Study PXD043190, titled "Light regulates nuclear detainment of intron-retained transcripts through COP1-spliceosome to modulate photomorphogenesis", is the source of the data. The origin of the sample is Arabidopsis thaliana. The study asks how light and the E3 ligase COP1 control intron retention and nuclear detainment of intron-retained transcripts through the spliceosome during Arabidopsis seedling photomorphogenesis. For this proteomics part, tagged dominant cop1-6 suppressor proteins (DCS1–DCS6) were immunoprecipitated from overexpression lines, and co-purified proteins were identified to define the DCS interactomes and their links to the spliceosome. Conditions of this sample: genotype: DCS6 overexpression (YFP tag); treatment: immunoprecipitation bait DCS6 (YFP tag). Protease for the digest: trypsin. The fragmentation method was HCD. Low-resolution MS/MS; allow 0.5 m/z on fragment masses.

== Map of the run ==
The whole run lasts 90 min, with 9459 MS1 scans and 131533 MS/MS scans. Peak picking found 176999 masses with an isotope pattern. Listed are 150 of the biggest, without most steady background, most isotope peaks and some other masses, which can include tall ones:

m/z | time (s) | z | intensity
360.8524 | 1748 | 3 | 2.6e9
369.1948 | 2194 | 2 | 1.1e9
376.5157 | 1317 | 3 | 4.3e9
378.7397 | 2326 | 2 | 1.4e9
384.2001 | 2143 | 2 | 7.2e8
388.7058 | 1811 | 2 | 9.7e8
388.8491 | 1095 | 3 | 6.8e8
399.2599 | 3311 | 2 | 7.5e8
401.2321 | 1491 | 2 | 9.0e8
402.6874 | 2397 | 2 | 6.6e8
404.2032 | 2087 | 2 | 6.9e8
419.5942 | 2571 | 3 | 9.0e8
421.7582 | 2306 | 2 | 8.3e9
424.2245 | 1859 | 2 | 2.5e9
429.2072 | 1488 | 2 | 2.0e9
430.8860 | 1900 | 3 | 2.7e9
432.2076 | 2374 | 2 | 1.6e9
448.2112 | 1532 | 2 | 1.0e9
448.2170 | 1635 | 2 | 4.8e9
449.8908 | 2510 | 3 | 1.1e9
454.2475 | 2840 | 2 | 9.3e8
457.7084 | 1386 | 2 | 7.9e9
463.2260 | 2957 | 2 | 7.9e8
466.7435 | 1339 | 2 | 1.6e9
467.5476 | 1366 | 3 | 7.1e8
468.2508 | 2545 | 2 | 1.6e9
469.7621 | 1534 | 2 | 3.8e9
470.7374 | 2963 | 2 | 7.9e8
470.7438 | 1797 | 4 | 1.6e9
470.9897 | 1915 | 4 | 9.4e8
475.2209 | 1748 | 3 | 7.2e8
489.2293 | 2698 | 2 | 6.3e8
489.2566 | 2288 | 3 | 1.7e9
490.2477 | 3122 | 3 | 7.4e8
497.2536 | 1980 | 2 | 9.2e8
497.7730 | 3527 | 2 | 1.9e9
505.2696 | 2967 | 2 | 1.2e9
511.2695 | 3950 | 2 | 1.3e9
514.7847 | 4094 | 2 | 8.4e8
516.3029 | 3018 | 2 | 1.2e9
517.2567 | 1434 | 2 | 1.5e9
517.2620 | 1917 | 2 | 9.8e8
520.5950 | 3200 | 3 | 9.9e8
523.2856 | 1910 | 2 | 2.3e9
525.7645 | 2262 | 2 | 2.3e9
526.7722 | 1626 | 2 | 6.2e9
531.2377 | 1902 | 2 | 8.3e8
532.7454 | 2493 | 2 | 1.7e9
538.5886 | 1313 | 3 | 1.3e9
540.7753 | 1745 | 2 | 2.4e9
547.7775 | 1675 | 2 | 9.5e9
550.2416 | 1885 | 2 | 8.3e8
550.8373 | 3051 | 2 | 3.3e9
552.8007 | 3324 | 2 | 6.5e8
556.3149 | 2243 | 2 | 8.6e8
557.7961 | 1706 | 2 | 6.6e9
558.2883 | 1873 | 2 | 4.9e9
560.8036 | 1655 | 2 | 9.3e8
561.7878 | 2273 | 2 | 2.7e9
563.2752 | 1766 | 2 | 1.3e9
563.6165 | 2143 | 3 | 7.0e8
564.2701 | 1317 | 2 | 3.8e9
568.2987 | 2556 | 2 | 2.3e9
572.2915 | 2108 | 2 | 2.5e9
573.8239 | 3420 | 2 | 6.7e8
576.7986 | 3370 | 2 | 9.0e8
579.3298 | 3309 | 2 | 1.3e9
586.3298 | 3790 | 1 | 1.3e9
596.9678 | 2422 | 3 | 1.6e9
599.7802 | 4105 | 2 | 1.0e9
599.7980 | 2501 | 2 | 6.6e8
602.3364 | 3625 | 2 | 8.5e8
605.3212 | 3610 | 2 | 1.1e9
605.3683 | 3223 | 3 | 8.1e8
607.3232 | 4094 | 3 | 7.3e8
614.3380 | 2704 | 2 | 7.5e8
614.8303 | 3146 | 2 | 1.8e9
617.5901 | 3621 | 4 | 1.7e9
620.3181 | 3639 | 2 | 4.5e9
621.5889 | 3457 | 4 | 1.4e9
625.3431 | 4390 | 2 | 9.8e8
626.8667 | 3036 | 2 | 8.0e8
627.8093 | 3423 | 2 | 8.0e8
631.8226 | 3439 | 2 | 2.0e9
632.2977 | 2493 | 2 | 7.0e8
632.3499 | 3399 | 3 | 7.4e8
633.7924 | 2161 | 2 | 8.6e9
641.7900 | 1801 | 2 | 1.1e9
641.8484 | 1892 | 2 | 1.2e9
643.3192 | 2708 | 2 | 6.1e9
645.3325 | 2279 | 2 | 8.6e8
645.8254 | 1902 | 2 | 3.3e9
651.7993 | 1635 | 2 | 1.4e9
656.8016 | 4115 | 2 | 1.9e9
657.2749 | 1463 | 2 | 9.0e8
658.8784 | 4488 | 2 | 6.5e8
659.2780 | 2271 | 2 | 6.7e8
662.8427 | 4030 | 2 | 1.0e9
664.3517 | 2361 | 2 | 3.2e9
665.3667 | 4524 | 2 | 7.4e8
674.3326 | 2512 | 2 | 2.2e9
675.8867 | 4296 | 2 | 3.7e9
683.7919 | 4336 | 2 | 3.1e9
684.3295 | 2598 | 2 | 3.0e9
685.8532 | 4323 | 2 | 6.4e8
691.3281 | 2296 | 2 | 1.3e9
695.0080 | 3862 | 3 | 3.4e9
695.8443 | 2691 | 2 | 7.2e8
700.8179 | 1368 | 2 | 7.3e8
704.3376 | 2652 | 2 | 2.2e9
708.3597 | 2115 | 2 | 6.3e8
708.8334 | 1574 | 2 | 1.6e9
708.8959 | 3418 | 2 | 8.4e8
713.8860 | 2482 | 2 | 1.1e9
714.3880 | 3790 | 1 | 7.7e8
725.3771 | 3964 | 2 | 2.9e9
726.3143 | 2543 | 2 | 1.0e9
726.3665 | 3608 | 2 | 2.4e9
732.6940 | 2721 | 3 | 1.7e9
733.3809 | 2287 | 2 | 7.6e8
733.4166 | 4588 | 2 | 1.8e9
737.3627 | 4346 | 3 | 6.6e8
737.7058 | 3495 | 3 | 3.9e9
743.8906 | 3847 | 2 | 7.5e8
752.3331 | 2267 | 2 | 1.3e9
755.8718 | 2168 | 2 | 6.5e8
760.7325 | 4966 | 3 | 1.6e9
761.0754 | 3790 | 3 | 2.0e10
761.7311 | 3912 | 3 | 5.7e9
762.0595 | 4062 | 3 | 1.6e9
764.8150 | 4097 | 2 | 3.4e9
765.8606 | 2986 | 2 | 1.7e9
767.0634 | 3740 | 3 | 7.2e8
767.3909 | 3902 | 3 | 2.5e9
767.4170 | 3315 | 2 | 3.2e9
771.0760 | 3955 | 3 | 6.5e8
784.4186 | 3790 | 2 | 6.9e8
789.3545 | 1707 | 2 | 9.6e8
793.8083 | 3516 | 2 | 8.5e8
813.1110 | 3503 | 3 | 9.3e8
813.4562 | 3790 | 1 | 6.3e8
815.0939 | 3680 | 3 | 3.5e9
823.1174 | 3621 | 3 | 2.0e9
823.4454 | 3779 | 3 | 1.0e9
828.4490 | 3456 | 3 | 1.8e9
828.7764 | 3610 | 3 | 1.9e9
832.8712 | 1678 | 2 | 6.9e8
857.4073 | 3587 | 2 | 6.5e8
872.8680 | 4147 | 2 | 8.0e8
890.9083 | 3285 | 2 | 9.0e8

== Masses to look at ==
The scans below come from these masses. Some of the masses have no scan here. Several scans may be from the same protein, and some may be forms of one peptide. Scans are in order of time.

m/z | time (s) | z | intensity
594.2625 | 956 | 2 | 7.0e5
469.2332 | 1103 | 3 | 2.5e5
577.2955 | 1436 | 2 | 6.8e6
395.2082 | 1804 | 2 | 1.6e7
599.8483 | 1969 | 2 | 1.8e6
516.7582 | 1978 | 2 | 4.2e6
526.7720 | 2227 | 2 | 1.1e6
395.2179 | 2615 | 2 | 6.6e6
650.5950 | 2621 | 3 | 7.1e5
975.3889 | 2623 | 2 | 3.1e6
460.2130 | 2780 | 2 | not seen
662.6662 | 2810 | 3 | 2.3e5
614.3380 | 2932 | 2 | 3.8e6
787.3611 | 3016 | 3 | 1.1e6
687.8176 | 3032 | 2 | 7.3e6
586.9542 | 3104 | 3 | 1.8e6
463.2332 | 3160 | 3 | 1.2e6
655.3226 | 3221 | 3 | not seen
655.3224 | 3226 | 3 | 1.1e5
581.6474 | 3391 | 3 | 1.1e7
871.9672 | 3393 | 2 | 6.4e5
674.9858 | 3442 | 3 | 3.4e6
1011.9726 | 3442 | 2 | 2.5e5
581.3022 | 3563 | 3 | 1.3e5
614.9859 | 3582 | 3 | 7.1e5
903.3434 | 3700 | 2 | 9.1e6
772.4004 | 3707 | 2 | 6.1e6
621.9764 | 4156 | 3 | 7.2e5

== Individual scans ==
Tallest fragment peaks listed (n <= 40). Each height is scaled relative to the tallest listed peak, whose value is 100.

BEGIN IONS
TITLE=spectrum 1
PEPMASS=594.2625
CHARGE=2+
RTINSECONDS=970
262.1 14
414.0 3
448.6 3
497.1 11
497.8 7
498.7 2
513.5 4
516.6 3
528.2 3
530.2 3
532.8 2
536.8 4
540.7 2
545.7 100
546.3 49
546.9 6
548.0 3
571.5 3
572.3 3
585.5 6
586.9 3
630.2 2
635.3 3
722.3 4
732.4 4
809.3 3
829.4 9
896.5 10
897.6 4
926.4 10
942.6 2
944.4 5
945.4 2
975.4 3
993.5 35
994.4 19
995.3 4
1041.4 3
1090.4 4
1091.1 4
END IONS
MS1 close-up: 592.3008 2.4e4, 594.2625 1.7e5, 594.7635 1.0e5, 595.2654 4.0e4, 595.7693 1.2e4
Peptide call: PPPSSSGSGGDDK, probability 99%
Source protein: Plastid-lipid-associated protein 6, chloroplastic (PAP6, Q9LW57)
Matched peaks: 262.1 is y2, 497.1 is y11++, 545.7 is y12++, 635.3 is y7, 722.3 is y8, 809.3 is y9, 896.5 is y10, 897.6 is y10 iso1, 926.4 is b11, 975.4 is y11-H2O, 993.5 is y11, 994.4 is y11 iso1, 1041.4 is b12, 1090.4 is y12

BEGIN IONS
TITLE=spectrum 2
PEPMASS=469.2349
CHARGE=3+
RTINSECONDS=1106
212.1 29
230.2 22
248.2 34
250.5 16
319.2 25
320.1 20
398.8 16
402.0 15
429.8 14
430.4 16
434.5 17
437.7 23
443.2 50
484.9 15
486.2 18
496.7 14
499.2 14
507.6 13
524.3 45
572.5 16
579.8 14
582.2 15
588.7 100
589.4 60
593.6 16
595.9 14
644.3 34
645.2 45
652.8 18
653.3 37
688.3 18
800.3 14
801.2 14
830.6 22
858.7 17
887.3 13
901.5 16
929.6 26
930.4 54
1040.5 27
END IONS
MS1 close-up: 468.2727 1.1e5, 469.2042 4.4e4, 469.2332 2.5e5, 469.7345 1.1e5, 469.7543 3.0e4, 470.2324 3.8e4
Peptide call: TQETREEAAAATK, probability 99%
Source protein: hypothetical protein (AT9943_LOCUS12176, A0A7G2ENT5)
Matched peaks: 212.1 is b2-H2O, 230.2 is b2, 248.2 is y2, 319.2 is y3, 437.7 is b7++, 443.2 is b4-NH3 or y5-H2O, 524.3 is y10++, 579.8 is b11++ or y11-H2O++, 588.7 is y11++, 653.3 is y12++, 929.6 is y9-NH3

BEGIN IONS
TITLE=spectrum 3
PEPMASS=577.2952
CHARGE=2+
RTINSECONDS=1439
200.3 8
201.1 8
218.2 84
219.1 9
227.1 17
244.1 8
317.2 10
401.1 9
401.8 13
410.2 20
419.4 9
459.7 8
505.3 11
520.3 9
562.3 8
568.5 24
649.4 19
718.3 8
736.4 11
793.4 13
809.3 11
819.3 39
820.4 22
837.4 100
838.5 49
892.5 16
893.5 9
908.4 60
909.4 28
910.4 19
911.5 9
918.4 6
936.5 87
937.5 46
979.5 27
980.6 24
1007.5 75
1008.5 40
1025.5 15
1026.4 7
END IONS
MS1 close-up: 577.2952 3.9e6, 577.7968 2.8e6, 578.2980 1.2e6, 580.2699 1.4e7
Peptide call: SRFEESTVAK, probability 99%
Source protein: Uncharacterized protein (At5g28740, A0A178ULT4)
Matched peaks: 200.3 is y2-H2O, 201.1 is y2-NH3, 218.2 is y2, 227.1 is b2-NH3, 244.1 is b2, 317.2 is y3, 419.4 is b7++, 505.3 is y5, 520.3 is b4, 568.5 is parent-H2O++, 649.4 is b5, 718.3 is b6-H2O, 736.4 is b6, 819.3 is b7-H2O, 837.4 is b7, 838.5 is b7 iso1, 892.5 is y8-H2O, 918.4 is b8-H2O, 936.5 is b8, 937.5 is b8 iso1, 979.5 is a9, 1007.5 is b9, 1008.5 is b9 iso1

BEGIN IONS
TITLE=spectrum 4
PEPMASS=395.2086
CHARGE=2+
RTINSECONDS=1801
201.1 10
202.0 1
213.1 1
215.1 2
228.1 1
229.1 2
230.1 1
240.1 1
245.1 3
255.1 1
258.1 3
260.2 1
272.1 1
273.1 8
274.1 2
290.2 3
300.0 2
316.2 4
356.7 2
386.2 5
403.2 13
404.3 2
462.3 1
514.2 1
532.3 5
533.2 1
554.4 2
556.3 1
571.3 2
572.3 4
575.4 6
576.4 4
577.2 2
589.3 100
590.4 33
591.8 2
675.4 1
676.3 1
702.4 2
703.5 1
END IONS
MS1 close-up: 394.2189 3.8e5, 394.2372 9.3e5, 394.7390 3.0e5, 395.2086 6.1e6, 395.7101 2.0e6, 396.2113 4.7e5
Peptide call: SLGEIDR, probability 99%
Source protein: Uncharacterized protein (At5g28740, A0A178ULT4)
Matched peaks: 201.1 is b2, 258.1 is b3, 273.1 is y2-NH3, 290.2 is y2, 403.2 is y3, 404.3 is y3 iso1, 532.3 is y4, 533.2 is y4 iso1, 572.3 is y5-NH3, 589.3 is y5, 590.4 is y5 iso1, 702.4 is y6, 703.5 is y6 iso1

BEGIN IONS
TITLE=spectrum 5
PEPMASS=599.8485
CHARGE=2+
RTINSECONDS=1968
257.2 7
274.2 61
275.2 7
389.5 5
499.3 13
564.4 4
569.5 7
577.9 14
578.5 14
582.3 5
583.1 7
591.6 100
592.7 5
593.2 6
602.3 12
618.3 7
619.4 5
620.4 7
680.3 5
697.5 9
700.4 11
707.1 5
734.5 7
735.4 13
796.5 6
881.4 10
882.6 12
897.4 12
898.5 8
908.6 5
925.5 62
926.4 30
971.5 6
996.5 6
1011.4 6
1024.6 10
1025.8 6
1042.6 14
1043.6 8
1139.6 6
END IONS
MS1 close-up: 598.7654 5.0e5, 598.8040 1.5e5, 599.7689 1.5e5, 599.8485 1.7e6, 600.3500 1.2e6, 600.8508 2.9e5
Peptide call: RATAVPTVEVR, probability 99%
Source protein: Uncharacterized protein (At5g28740, A0A178ULT4)
Matched peaks: 257.2 is y2-NH3, 274.2 is y2, 499.3 is b5, 680.3 is b7-NH3, 697.5 is b7, 700.4 is y6, 796.5 is b8, 897.4 is a9, 908.6 is b9-NH3, 925.5 is b9, 926.4 is b9 iso1, 971.5 is y9, 996.5 is a10, 1024.6 is b10, 1042.6 is y10, 1043.6 is y10 iso1

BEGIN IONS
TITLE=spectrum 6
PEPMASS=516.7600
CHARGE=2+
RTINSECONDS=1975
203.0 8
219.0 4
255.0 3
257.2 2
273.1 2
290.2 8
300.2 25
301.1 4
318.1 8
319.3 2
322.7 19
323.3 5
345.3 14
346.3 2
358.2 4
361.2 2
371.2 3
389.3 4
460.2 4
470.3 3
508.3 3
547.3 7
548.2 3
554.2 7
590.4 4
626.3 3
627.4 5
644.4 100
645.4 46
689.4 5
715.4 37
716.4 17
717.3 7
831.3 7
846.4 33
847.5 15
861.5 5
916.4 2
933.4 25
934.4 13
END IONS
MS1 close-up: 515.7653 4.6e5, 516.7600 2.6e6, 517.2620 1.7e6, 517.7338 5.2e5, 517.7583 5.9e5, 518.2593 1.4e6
Peptide call: VSMAPSDAVR, probability 99%
Source protein: Uncharacterized protein (At5g28740, A0A178ULT4)
Matched peaks: 257.2 is y2-NH3, 290.2 is a3, 300.2 is b3-H2O, 318.1 is b3, 322.7 is y6++, 345.3 is y3, 358.2 is y7++, 361.2 is a4, 371.2 is b4-H2O, 389.3 is b4, 460.2 is y4, 547.3 is y5, 548.2 is y5 iso1, 626.3 is y6-H2O, 627.4 is y6-NH3, 644.4 is y6, 645.4 is y6 iso1, 715.4 is y7, 716.4 is y7 iso1, 846.4 is y8, 847.5 is y8 iso1, 916.4 is y9-NH3, 933.4 is y9, 934.4 is y9 iso1

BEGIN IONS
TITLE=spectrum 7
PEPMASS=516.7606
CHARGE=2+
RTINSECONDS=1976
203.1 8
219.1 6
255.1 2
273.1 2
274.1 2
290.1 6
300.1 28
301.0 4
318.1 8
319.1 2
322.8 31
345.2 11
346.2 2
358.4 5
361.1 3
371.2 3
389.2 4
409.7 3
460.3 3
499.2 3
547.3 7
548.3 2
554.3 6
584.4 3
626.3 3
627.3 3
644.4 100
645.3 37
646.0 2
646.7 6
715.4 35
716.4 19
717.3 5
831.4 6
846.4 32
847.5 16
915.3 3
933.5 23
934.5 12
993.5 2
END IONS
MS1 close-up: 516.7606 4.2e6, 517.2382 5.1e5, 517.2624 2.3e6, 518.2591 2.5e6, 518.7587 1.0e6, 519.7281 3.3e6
Same precursor as scan 6 and at about the same time. The peaks in common include scan 6's y4, y5, y6, y6++, y7, y7++, y8 and y9.
Peptide call: VSMAPSDAVR, probability 99%
Source protein: Uncharacterized protein (At5g28740, A0A178ULT4)
Matched peaks: 290.1 is a3, 300.1 is b3-H2O, 318.1 is b3, 322.8 is y6++, 345.2 is y3, 358.4 is y7++, 361.1 is a4, 371.2 is b4-H2O, 389.2 is b4, 460.3 is y4, 547.3 is y5, 548.3 is y5 iso1, 626.3 is y6-H2O, 627.3 is y6-NH3, 644.4 is y6, 645.3 is y6 iso1, 715.4 is y7, 716.4 is y7 iso1, 846.4 is y8, 847.5 is y8 iso1, 933.5 is y9, 934.5 is y9 iso1

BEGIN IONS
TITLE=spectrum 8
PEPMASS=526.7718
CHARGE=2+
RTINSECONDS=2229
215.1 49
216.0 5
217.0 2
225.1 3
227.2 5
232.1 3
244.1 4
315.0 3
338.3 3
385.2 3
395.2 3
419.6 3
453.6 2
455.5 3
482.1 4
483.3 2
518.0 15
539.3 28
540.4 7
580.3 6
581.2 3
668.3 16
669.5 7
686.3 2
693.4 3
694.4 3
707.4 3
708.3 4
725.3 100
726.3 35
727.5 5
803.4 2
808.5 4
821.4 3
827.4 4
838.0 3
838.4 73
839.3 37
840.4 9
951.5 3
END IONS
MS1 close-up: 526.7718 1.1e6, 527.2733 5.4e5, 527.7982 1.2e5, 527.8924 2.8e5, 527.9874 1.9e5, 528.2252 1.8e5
Peptide call: TLIGEGSYGR, probability 99%
Source protein: non-specific serine/threonine protein kinase (At1g48210, A0A384KW53)
Matched peaks: 215.1 is b2, 232.1 is y2, 385.2 is b4, 395.2 is y3, 482.1 is y4, 518.0 is parent-H2O++, 539.3 is y5, 540.4 is y5 iso1, 668.3 is y6, 669.5 is y6 iso1, 707.4 is y7-H2O, 708.3 is y7-NH3, 725.3 is y7, 726.3 is y7 iso1, 803.4 is b8-H2O, 821.4 is b8, 838.4 is y8, 839.3 is y8 iso1, 951.5 is y9

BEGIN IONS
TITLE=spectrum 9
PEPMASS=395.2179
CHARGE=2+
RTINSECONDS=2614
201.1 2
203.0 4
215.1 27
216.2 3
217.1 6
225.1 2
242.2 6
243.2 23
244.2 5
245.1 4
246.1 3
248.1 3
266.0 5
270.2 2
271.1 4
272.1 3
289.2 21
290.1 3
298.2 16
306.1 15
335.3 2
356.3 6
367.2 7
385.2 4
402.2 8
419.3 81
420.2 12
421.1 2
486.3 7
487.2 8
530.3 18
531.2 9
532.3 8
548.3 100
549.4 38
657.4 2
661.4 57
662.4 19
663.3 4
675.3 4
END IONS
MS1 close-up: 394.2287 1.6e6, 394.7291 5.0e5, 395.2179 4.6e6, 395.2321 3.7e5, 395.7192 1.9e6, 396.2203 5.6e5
Peptide call: GALELMR, probability 95%
Source protein: Uncharacterized protein (At5g28740, A0A178ULT4)
Matched peaks: 242.2 is b3, 289.2 is y2-NH3, 306.1 is y2, 402.2 is y3-NH3, 419.3 is y3, 420.2 is y3 iso1, 530.3 is y4-H2O, 548.3 is y4, 549.4 is y4 iso1, 661.4 is y5, 662.4 is y5 iso1

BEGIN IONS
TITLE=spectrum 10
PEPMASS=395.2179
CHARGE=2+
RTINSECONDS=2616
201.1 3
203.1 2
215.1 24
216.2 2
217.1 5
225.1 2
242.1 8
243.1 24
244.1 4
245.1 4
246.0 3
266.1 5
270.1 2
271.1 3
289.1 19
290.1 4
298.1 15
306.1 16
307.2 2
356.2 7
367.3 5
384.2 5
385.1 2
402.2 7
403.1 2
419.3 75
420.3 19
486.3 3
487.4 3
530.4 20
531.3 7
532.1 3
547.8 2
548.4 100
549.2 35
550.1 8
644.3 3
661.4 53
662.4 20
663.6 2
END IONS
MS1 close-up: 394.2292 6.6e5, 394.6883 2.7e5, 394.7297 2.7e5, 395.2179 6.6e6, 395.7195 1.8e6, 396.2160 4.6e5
Same precursor as scan 9 and at about the same time. The peaks in common include scan 9's b3, y2, y3, y4 and y5.
Peptide call: GALELMR, probability 80% or another sequence or form, probability 20%
Source protein: Uncharacterized protein (At5g28740, A0A178ULT4), if the peptide is right
Matched peaks: 242.1 is b3, 289.1 is y2-NH3, 306.1 is y2, 402.2 is y3-NH3, 403.1 is y3-NH3 iso1, 419.3 is y3, 420.3 is y3 iso1, 530.4 is y4-H2O, 548.4 is y4, 549.2 is y4 iso1, 644.3 is y5-NH3, 661.4 is y5, 662.4 is y5 iso1

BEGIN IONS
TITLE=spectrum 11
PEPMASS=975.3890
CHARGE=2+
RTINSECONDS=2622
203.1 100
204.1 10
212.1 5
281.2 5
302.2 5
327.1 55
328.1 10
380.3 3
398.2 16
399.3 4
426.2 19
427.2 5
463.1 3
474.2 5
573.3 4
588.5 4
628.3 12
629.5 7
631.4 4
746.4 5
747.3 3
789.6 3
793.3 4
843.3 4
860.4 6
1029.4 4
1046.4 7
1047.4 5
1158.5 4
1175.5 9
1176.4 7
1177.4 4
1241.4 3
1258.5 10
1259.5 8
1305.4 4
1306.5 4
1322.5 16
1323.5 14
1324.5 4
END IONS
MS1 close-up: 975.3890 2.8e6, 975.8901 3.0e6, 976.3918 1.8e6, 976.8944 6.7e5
Peptide call: KDEEEDNWEM[Oxidation]PGGDVPS, probability 99%
Source protein: hypothetical protein (AT9943_LOCUS12176, A0A7G2ENT5)
Matched peaks: 203.1 is y2, 302.2 is y3, 628.3 is y7, 631.4 is b5, 746.4 is b6, 843.3 is b7-NH3, 860.4 is b7, 1029.4 is b8-NH3, 1046.4 is b8, 1047.4 is b8 iso1, 1158.5 is b9-NH3, 1175.5 is b9, 1176.4 is b9 iso1, 1305.4 is b10-NH3, 1306.5 is b10-NH3 iso1, 1322.5 is b10, 1323.5 is b10 iso1

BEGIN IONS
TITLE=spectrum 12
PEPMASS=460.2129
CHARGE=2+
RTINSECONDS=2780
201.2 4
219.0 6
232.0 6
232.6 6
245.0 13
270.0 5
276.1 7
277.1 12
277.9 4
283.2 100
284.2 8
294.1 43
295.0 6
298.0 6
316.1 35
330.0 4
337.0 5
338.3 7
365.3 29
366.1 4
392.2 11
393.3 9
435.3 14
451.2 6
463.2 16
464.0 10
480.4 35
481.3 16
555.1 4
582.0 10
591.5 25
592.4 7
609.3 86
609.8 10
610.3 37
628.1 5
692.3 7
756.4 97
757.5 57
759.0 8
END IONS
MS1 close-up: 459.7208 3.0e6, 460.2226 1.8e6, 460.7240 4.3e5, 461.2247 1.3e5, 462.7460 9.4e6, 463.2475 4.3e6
Peptide call: YFEDAFK, probability 99%
Source protein: Uncharacterized protein (At5g28740, A0A178ULT4)
Matched peaks: 276.1 is y2-H2O, 283.2 is a2, 294.1 is y2, 365.3 is y3, 366.1 is y3 iso1, 451.2 is parent-H2O++, 463.2 is y4-NH3, 480.4 is y4, 609.3 is y5, 756.4 is y6, 757.5 is y6 iso1

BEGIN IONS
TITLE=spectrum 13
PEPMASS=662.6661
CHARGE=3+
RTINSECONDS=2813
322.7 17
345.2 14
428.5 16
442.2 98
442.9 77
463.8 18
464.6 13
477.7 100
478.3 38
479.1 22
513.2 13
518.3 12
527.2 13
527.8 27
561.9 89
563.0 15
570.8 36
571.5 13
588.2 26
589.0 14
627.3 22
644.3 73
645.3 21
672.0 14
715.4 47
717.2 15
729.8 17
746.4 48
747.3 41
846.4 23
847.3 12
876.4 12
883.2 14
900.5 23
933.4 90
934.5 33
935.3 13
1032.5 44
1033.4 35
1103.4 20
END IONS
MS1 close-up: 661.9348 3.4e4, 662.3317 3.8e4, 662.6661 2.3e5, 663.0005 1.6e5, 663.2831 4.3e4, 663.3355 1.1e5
Relative to scan 7, the neutral mass is about 953.47 Da heavier. The peaks in common include scan 7's y3, y6, y6++, y7, y8 and y9.
Peptide call: ARELFEHAVSMAPSDAVR, probability 90%
Source protein: Uncharacterized protein (At5g28740, A0A178ULT4)
Matched peaks: 322.7 is y6++, 345.2 is y3, 442.2 is b7++ or y4-H2O, 477.7 is b8++, 518.3 is b9-H2O++, 527.2 is b9++, 561.9 is b10-H2O++, 570.8 is b10++, 627.3 is y6-NH3 or b11-H2O++, 644.3 is y6, 645.3 is y6 iso1, 672.0 is b12++, 715.4 is y7, 746.4 is b6, 846.4 is y8, 847.3 is y8 iso1, 933.4 is y9, 934.5 is y9 iso1, 1032.5 is y10, 1033.4 is y10 iso1, 1103.4 is y11

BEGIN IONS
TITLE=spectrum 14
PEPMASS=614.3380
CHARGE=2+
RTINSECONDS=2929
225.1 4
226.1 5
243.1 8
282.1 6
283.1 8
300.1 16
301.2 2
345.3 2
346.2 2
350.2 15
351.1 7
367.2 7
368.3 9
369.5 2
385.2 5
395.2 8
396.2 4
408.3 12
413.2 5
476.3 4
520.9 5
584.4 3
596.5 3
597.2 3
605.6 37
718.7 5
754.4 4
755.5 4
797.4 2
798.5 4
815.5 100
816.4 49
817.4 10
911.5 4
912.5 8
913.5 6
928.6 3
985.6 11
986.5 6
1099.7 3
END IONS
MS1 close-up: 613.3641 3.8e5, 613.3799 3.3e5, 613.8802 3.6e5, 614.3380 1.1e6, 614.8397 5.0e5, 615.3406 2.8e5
Peptide call: QNGIPIETSLR, probability 99%
Source protein: Uncharacterized protein (At5g28740, A0A178ULT4)
Matched peaks: 225.1 is b2-H2O, 226.1 is b2-NH3, 243.1 is b2, 282.1 is b3-H2O, 283.1 is b3-NH3, 300.1 is b3, 385.2 is a4, 395.2 is b4-H2O, 408.3 is y7++, 413.2 is b4, 476.3 is y4, 605.6 is parent-H2O++, 797.4 is y7-H2O, 798.5 is y7-NH3, 815.5 is y7, 816.4 is y7 iso1, 911.5 is y8-NH3, 912.5 is a9, 928.6 is y8, 985.6 is y9, 986.5 is y9 iso1, 1099.7 is y10

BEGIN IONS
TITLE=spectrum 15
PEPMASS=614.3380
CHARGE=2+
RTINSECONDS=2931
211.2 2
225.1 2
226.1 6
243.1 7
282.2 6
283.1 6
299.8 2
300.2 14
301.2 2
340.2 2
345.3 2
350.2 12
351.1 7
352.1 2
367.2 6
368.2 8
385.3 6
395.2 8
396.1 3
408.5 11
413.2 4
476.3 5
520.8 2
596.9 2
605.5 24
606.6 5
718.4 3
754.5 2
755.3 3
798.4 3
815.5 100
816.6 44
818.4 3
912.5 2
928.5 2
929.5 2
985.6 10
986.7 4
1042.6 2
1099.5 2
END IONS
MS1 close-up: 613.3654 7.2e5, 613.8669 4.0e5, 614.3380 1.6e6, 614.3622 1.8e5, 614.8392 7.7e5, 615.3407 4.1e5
Same precursor as scan 14 and at about the same time. The peaks in common include scan 14's b3, b4, y4, y7, y7++, y8, y9 and y10.
Peptide call: QNGIPIETSLR, probability 99%
Source protein: Uncharacterized protein (At5g28740, A0A178ULT4)
Matched peaks: 225.1 is b2-H2O, 226.1 is b2-NH3, 243.1 is b2, 282.2 is b3-H2O, 283.1 is b3-NH3, 300.2 is b3, 385.3 is a4, 395.2 is b4-H2O, 408.5 is y7++, 413.2 is b4, 476.3 is y4, 605.5 is parent-H2O++, 718.4 is y6, 798.4 is y7-NH3, 815.5 is y7, 816.6 is y7 iso1, 912.5 is a9, 928.5 is y8, 985.6 is y9, 986.7 is y9 iso1, 1099.5 is y10

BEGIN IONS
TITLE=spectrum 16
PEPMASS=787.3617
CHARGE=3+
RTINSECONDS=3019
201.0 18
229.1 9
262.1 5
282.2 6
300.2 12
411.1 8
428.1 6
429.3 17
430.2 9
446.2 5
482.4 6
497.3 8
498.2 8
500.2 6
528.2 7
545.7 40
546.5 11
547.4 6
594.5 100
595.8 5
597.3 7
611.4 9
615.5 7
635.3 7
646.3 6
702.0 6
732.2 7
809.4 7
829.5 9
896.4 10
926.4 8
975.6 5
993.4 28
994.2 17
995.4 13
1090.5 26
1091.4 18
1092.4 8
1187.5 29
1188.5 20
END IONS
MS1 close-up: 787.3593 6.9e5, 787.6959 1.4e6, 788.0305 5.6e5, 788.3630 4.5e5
Relative to scan 1, this peptide measures about 1172.55 Da heavier. Shared peaks include that scan's y2, y7, y9, y10, y11, y11++, y12 and y12++.
Peptide call: SLVEVSIGGESDPPPSSSGSGGDDK, probability 99%
Source protein: Plastid-lipid-associated protein 6, chloroplastic (PAP6, Q9LW57)
Matched peaks: 201.0 is b2, 262.1 is y2, 282.2 is b3-H2O, 300.2 is b3, 429.3 is b4, 497.3 is y11++, 528.2 is b5, 545.7 is y12++, 594.5 is y13++, 597.3 is b6-H2O, 615.5 is b6, 635.3 is y7, 809.4 is y9, 896.4 is y10, 926.4 is b20-H2O++, 993.4 is y11, 994.2 is y11 iso1, 1090.5 is y12, 1091.4 is y12 iso1, 1187.5 is y13, 1188.5 is y13 iso1

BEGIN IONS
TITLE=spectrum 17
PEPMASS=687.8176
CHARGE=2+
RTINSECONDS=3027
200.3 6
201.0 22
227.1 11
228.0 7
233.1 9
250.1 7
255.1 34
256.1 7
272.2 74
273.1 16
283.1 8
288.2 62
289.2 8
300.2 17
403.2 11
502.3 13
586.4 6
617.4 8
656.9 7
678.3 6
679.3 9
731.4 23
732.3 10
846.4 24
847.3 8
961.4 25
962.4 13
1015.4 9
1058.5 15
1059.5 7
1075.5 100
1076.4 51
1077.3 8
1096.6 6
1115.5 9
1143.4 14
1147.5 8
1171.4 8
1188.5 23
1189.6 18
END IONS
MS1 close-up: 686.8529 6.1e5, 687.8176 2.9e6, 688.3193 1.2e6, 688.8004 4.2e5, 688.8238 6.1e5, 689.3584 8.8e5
Peptide call: WLNDDNDVDLR, probability 99%
Source protein: Uncharacterized protein (At5g28740, A0A178ULT4)
Matched peaks: 272.2 is a2, 283.1 is b2-NH3, 288.2 is y2, 300.2 is b2, 403.2 is y3, 502.3 is y4, 617.4 is y5, 731.4 is y6, 732.3 is y6 iso1, 846.4 is y7, 847.3 is y7 iso1, 961.4 is y8, 962.4 is y8 iso1, 1058.5 is y9-NH3, 1075.5 is y9, 1076.4 is y9 iso1, 1171.4 is y10-NH3, 1188.5 is y10, 1189.6 is y10 iso1

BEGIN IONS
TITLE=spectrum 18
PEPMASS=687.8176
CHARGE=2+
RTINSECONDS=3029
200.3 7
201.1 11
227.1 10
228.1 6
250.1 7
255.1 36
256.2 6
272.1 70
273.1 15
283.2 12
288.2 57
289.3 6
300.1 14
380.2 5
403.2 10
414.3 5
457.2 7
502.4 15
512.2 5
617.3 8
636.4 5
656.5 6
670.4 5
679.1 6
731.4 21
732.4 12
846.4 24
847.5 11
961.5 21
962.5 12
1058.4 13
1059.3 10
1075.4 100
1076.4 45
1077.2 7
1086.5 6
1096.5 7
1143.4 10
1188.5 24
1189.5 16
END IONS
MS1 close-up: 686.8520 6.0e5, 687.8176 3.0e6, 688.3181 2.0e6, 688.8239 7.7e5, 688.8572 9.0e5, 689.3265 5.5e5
Same precursor as scan 17 and at about the same time. Recurring here: scan 17's y3, y4, y5, y6, y7, y8, y9 and y10.
Peptide call: WLNDDNDVDLR, probability 99%
Source protein: Uncharacterized protein (At5g28740, A0A178ULT4)
Matched peaks: 272.1 is a2, 283.2 is b2-NH3, 288.2 is y2, 300.1 is b2, 403.2 is y3, 414.3 is b3, 502.4 is y4, 512.2 is b4-NH3, 617.3 is y5, 731.4 is y6, 732.4 is y6 iso1, 846.4 is y7, 847.5 is y7 iso1, 961.5 is y8, 962.5 is y8 iso1, 1058.4 is y9-NH3, 1059.3 is y9-NH3 iso1, 1075.4 is y9, 1076.4 is y9 iso1, 1188.5 is y10, 1189.5 is y10 iso1

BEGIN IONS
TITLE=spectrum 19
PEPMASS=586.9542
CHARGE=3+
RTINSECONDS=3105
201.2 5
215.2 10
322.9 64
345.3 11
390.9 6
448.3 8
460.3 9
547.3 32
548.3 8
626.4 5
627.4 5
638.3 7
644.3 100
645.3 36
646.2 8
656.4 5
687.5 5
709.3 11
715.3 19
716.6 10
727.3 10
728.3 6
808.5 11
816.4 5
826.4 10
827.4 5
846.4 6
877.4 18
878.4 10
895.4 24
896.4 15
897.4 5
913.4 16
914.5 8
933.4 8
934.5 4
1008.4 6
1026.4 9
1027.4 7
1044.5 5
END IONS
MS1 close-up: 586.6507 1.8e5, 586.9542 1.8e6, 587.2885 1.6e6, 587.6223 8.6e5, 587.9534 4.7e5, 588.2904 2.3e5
Against scan 13, this peptide measures about 227.14 Da lighter. Shared peaks include scan 13's y3, y6, y6++, y7, y8 and y9.
Peptide call: ELFEHAVSMAPSDAVR, probability 99%
Source protein: Uncharacterized protein (At5g28740, A0A178ULT4)
Matched peaks: 215.2 is a2, 322.9 is y6++, 345.3 is y3, 448.3 is b8-H2O++, 460.3 is y4, 547.3 is y5, 548.3 is y5 iso1, 626.4 is y6-H2O, 638.3 is b5-H2O, 644.3 is y6, 645.3 is y6 iso1, 656.4 is b5, 709.3 is b6-H2O, 715.3 is y7, 727.3 is b6, 728.3 is b6 iso1, 808.5 is b7-H2O, 826.4 is b7, 827.4 is b7 iso1, 846.4 is y8, 895.4 is b8-H2O, 896.4 is b8-H2O iso1, 913.4 is b8, 914.5 is b8 iso1, 933.4 is y9, 934.5 is y9 iso1, 1026.4 is b9-H2O, 1027.4 is b9-H2O iso1, 1044.5 is b9

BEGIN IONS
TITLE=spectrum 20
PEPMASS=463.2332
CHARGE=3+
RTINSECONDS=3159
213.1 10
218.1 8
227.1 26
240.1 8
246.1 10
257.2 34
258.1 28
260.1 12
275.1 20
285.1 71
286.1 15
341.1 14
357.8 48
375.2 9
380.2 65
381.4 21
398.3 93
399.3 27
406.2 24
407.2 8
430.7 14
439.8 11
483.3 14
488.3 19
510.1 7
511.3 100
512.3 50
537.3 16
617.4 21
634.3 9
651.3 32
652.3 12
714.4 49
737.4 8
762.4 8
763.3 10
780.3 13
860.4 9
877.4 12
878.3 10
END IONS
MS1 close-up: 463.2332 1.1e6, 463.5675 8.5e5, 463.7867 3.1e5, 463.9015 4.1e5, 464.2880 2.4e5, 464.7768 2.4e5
Peptide call: HFILPENMMQK, probability 99%
Source protein: Uncharacterized protein (At5g28740, A0A178ULT4)
Matched peaks: 257.2 is a2 or y2-H2O, 275.1 is y2, 285.1 is b2, 380.2 is b3-H2O, 381.4 is b3-H2O iso1, 398.3 is b3, 399.3 is b3 iso1, 406.2 is y3, 407.2 is y3 iso1, 511.3 is b4, 537.3 is y4, 634.3 is y5-NH3, 651.3 is y5, 652.3 is y5 iso1, 737.4 is b6, 762.4 is y6-H2O, 763.3 is y6-NH3, 780.3 is y6, 860.4 is y7-NH3, 877.4 is y7

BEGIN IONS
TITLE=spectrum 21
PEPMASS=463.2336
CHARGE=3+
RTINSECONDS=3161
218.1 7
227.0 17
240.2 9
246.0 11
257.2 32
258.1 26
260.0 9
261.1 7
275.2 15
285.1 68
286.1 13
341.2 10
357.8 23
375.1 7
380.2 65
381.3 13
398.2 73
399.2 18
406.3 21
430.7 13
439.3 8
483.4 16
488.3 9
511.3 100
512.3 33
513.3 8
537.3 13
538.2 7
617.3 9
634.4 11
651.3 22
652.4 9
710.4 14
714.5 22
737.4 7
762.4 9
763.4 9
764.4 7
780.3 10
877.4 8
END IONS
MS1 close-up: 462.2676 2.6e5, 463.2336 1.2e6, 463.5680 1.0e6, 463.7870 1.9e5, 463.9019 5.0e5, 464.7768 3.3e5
The same precursor as scan 20 and at about the same time. The peaks in common include that scan's b4, b6, y2, y3, y4, y5, y6 and y7.
Peptide call: HFILPENMMQK, probability 99%
Source protein: Uncharacterized protein (At5g28740, A0A178ULT4)
Matched peaks: 257.2 is a2 or y2-H2O, 275.2 is y2, 285.1 is b2, 380.2 is b3-H2O, 381.3 is b3-H2O iso1, 398.2 is b3, 399.2 is b3 iso1, 406.3 is y3, 439.3 is y7++, 511.3 is b4, 512.3 is b4 iso1, 537.3 is y4, 651.3 is y5, 652.4 is y5 iso1, 737.4 is b6, 780.3 is y6, 877.4 is y7

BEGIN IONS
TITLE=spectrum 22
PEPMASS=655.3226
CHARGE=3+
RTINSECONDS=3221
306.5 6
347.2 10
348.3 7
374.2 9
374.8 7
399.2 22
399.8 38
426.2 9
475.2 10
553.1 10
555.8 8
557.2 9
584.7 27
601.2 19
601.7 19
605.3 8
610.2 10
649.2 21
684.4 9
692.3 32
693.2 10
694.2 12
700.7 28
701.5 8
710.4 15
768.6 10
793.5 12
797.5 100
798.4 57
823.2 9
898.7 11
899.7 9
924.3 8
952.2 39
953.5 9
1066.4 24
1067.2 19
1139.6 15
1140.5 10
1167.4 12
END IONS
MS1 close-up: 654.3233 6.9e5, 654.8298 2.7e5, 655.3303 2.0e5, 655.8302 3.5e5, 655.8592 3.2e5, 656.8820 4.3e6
Peptide call: YRENEMENTPVDVVLR, probability 99%
Source protein: Myosin-binding protein 2 (MYOB2, Q9CAC4)
Matched peaks: 399.2 is y7++, 584.7 is b9++, 601.2 is y5 or y15+++, 692.3 is b5, 693.2 is b5 iso1, 797.5 is y7, 798.4 is y7 iso1, 823.2 is b6 or y14++, 898.7 is y8, 924.3 is a7, 952.2 is b7, 1066.4 is b8, 1067.2 is b8 iso1, 1167.4 is b9

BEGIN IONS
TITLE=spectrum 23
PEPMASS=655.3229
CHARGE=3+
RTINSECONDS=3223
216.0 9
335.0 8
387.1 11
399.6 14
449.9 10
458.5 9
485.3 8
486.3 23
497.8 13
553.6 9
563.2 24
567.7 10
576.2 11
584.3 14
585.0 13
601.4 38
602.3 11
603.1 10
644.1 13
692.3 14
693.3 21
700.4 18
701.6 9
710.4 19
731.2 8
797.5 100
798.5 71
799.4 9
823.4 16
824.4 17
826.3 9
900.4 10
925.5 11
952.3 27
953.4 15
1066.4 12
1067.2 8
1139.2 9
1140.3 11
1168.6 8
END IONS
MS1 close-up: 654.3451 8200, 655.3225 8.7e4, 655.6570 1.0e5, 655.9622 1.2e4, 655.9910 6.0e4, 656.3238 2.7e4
Same precursor as scan 22 and at about the same time. Recurring here: that scan's b7, b8 and y7.
Peptide call: YRENEMENTPVDVVLR, probability 99%
Source protein: Myosin-binding protein 2 (MYOB2, Q9CAC4)
Matched peaks: 449.9 is y8++, 486.3 is y4, 497.8 is y9-H2O++, 563.2 is b4, 584.3 is b9++ or y5-NH3, 601.4 is y5, 602.3 is y5 iso1, 692.3 is b5 or y12-H2O++, 700.4 is y6, 797.5 is y7, 952.3 is b7, 953.4 is b7 iso1, 1066.4 is b8

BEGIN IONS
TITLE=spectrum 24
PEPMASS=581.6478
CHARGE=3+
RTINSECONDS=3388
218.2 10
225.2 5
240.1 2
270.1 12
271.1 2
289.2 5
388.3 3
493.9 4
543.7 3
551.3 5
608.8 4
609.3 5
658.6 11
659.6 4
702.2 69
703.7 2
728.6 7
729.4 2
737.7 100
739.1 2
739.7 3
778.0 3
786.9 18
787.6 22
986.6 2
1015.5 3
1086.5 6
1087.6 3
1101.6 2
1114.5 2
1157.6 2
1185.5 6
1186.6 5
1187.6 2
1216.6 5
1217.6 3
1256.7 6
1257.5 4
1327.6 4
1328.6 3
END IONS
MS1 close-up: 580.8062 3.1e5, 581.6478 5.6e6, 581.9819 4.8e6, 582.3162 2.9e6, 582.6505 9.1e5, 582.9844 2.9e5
Peptide call: GLVASVDDLERAEVAAK, probability 99%
Source protein: Plastid-lipid-associated protein 6, chloroplastic (PAP6, Q9LW57)
Matched peaks: 218.2 is y2, 270.1 is b3, 289.2 is y3, 388.3 is y4, 493.9 is y9++, 551.3 is y10++, 608.8 is y11++, 658.6 is y12++, 702.2 is y13++, 737.7 is y14++, 778.0 is y15-H2O++, 786.9 is y15++, 986.6 is y9, 1101.6 is y10, 1216.6 is y11, 1217.6 is y11 iso1

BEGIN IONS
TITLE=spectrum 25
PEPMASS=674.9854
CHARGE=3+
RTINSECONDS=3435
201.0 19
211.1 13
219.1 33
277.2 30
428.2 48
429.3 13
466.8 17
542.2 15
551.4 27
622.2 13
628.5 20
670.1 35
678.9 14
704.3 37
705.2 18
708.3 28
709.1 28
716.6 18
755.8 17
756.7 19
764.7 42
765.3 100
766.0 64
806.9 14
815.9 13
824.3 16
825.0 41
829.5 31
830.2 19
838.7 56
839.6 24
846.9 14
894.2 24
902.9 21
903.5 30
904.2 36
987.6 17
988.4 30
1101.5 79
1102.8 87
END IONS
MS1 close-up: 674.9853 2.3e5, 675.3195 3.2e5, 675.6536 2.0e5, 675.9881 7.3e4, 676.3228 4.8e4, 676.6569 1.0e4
Peptide call: LPDSFRPSSNPGTGDFEVT, probability 99%
Source protein: Plastid-lipid-associated protein 6, chloroplastic (PAP6, Q9LW57)
Matched peaks: 201.0 is y2-H2O, 211.1 is b2, 219.1 is y2, 542.2 is b5-H2O or b10-H2O++, 551.4 is b10++, 628.5 is b12++, 678.9 is b13++, 755.8 is b15-H2O++, 765.3 is b15++, 829.5 is b16-H2O++, 838.7 is b16++, 902.9 is b17++, 987.6 is b9, 1101.5 is b10

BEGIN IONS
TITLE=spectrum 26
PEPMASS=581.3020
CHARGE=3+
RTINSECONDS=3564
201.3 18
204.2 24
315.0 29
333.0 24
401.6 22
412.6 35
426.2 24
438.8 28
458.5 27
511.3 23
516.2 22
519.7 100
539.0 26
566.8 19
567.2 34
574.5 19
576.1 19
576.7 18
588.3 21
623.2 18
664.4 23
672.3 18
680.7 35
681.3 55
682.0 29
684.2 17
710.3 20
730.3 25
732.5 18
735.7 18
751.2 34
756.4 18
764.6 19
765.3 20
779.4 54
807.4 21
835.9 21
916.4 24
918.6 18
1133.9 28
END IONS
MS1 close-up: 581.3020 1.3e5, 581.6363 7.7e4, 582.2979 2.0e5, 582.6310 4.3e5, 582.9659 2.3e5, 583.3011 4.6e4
Peptide call: AGGPVDLTDDLDKLQGK, probability 99%
Source protein: Plastid-lipid-associated protein 6, chloroplastic (PAP6, Q9LW57)
Matched peaks: 204.2 is y2, 516.2 is y9++, 519.7 is y14+++, 539.0 is y15+++, 567.2 is y10++, 623.2 is y11++, 681.3 is y12++, 730.3 is y13++, 779.4 is y14++, 807.4 is y15++, 835.9 is y16++, 916.4 is y8

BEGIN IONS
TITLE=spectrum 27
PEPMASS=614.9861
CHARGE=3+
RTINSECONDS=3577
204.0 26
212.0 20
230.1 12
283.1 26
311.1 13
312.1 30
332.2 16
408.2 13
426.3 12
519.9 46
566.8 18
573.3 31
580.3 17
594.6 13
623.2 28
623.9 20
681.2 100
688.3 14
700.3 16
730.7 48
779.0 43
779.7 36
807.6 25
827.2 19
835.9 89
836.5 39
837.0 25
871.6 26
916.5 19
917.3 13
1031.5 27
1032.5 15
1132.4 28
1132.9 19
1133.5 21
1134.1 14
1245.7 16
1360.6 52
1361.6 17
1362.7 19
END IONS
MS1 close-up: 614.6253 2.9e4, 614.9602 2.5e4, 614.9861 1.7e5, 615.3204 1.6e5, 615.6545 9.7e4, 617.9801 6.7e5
Compared with scan 26, the neutral mass is about 101.05 Da heavier. Shared peaks include that scan's y10++, y11++, y12++, y13++, y14++, y14+++, y15++ and y16++.
Peptide call: TAGGPVDLTDDLDKLQGK, probability 99%
Source protein: Plastid-lipid-associated protein 6, chloroplastic (PAP6, Q9LW57)
Matched peaks: 204.0 is y2, 212.0 is b3-H2O, 230.1 is b3, 332.2 is y3, 519.9 is y14+++, 566.8 is y10++, 573.3 is y5, 580.3 is b7-H2O, 623.2 is y11++, 681.2 is y12++, 688.3 is y6, 700.3 is b14++, 730.7 is y13++, 779.0 is y14++, 807.6 is y15++, 835.9 is y16++, 871.6 is y17++, 916.5 is y8, 917.3 is y8 iso1, 1031.5 is y9, 1032.5 is y9 iso1, 1245.7 is y11, 1360.6 is y12, 1361.6 is y12 iso1

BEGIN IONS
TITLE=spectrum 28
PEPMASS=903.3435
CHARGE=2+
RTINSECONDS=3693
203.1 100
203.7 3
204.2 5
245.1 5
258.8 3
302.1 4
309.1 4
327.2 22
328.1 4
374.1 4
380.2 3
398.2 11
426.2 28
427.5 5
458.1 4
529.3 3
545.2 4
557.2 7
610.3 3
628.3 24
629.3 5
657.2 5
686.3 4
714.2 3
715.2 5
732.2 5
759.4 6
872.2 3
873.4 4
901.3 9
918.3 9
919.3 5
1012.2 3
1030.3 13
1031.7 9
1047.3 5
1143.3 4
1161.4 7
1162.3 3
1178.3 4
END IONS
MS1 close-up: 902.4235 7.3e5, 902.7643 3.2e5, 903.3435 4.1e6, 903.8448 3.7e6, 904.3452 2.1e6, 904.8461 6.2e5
Against scan 11, this peptide measures about 144.09 Da lighter. Recurring here: that scan's y2, y3 and y7. Shifted by that mass: that scan's b10 to 1178.3 (b9 here).
Peptide call: DEEEDNWEMPGGDVPS, probability 99%
Source protein: hypothetical protein (AT9943_LOCUS12176, A0A7G2ENT5)
Matched peaks: 203.1 is y2, 245.1 is b2, 302.1 is y3, 374.1 is b3, 610.3 is y7-H2O, 628.3 is y7, 629.3 is y7 iso1, 714.2 is b6-H2O, 715.2 is b6-NH3, 732.2 is b6, 759.4 is y8, 901.3 is b7-NH3, 918.3 is b7, 919.3 is b7 iso1, 1030.3 is b8-NH3, 1047.3 is b8, 1161.4 is b9-NH3, 1162.3 is b9-NH3 iso1, 1178.3 is b9

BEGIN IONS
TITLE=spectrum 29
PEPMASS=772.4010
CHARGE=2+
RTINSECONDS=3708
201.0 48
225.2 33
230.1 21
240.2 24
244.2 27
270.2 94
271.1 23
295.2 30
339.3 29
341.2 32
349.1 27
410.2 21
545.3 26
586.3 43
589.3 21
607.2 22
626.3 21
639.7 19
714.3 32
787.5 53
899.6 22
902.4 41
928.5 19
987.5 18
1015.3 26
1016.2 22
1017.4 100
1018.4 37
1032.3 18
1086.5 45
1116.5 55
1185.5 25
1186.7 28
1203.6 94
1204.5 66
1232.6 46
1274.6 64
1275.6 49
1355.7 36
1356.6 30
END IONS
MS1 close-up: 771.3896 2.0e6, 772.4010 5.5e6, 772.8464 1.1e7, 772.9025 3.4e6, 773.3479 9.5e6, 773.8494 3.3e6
Compared with scan 24, the neutral mass is about 199.13 Da lighter. The peaks in common include that scan's b3. Shifted by that mass: scan 24's y9 to 787.5 (y7 here), y10 to 902.4 (y8 here), y11 to 1017.4 (y9 here).
Peptide call: GLVASVDDLERAEVA, probability 99%
Source protein: Plastid-lipid-associated protein 6, chloroplastic (PAP6, Q9LW57)
Matched peaks: 270.2 is b3, 341.2 is b4, 410.2 is b5-H2O, 545.3 is y5, 787.5 is y7, 902.4 is y8, 1017.4 is y9, 1018.4 is y9 iso1, 1116.5 is y10, 1185.5 is y11-H2O, 1203.6 is y11, 1204.5 is y11 iso1, 1274.6 is y12, 1275.6 is y12 iso1, 1355.7 is b13, 1356.6 is b13 iso1

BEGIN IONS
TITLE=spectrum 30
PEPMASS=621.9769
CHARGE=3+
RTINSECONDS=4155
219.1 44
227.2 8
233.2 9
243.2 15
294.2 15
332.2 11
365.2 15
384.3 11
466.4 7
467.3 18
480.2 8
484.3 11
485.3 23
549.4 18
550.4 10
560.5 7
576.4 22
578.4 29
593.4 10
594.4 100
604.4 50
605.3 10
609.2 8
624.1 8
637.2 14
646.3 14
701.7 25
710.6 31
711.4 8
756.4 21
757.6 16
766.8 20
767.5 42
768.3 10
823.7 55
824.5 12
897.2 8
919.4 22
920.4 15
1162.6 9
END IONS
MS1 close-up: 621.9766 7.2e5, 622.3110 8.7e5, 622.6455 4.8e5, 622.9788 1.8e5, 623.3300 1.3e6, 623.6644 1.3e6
Compared with scan 12, this peptide measures about 944.50 Da heavier. Shared peaks include scan 12's y2, y3, y4, y5 and y6.
Peptide call: AFLLEENKYFEDAFK, probability 99%
Source protein: Uncharacterized protein (At5g28740, A0A178ULT4)
Matched peaks: 219.1 is b2, 294.2 is y2, 332.2 is b3, 365.2 is y3, 480.2 is y4, 549.4 is y13+++, 609.2 is y5, 710.6 is y11++, 756.4 is y6, 766.8 is y12++, 823.7 is y13++, 897.2 is y14++, 919.4 is y7, 920.4 is y7 iso1

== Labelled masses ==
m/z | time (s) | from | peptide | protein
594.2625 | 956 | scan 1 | PPPSSSGSGGDDK | PAP6
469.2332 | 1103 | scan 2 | TQETREEAAAATK | hypothetical protein (A0A7G2ENT5)
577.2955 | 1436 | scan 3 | SRFEESTVAK | Uncharacterized protein (A0A178ULT4)
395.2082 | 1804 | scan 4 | SLGEIDR | Uncharacterized protein (A0A178ULT4)
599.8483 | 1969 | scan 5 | RATAVPTVEVR | Uncharacterized protein (A0A178ULT4)
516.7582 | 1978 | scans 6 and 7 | VSMAPSDAVR | Uncharacterized protein (A0A178ULT4)
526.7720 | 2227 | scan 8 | TLIGEGSYGR | non-specific serine/threonine protein kinase (A0A384KW53)
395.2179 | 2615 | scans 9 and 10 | GALELMR | Uncharacterized protein (A0A178ULT4)
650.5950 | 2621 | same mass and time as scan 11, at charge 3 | KDEEEDNWEM[Oxidation]PGGDVPS | hypothetical protein (A0A7G2ENT5)
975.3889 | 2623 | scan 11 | KDEEEDNWEM[Oxidation]PGGDVPS | hypothetical protein (A0A7G2ENT5)
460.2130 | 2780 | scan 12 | YFEDAFK | Uncharacterized protein (A0A178ULT4)
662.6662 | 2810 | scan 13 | ARELFEHAVSMAPSDAVR | Uncharacterized protein (A0A178ULT4)
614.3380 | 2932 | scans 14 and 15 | QNGIPIETSLR | Uncharacterized protein (A0A178ULT4)
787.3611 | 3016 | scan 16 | SLVEVSIGGESDPPPSSSGSGGDDK | PAP6
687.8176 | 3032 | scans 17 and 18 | WLNDDNDVDLR | Uncharacterized protein (A0A178ULT4)
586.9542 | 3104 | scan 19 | ELFEHAVSMAPSDAVR | Uncharacterized protein (A0A178ULT4)
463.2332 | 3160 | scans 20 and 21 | HFILPENMMQK | Uncharacterized protein (A0A178ULT4)
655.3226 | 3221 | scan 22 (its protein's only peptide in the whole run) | YRENEMENTPVDVVLR | MYOB2 (rests on one peptide)
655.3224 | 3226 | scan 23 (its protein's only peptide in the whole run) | YRENEMENTPVDVVLR | MYOB2 (rests on one peptide)
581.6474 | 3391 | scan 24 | GLVASVDDLERAEVAAK | PAP6
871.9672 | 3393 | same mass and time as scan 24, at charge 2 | GLVASVDDLERAEVAAK | PAP6
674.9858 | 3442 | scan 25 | LPDSFRPSSNPGTGDFEVT | PAP6
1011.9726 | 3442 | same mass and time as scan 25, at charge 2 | LPDSFRPSSNPGTGDFEVT | PAP6
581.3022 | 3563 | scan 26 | AGGPVDLTDDLDKLQGK | PAP6
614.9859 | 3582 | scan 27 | TAGGPVDLTDDLDKLQGK | PAP6
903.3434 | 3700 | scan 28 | DEEEDNWEMPGGDVPS | hypothetical protein (A0A7G2ENT5)
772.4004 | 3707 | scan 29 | GLVASVDDLERAEVA | PAP6
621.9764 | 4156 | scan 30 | AFLLEENKYFEDAFK | Uncharacterized protein (A0A178ULT4)

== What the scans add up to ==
- Scans 1, 16, 24, 25, 26, 27 and 29: 7 peptides of Plastid-lipid-associated protein 6, chloroplastic (PAP6, Q9LW57). These scans cover residues 58-82, 101-117, 121-138 and 244-262 of its 284 residues.
- Scans 2, 11 and 28: 3 peptides of hypothetical protein (AT9943_LOCUS12176, A0A7G2ENT5). These scans cover residues 151-163 and 167-183 of its 183 residues.
- Scans 3, 4, 5, 6, 7, 9, 12, 13, 14, 15, 17, 18, 19, 20, 21 and 30: 12 peptides of Uncharacterized protein (At5g28740, A0A178ULT4). These scans cover residues 150-160, 293-302, 348-358, 479-496, 556-570, 607-624, 709-715 and 770-780 of its 917 residues. Scan 10 may belong here too.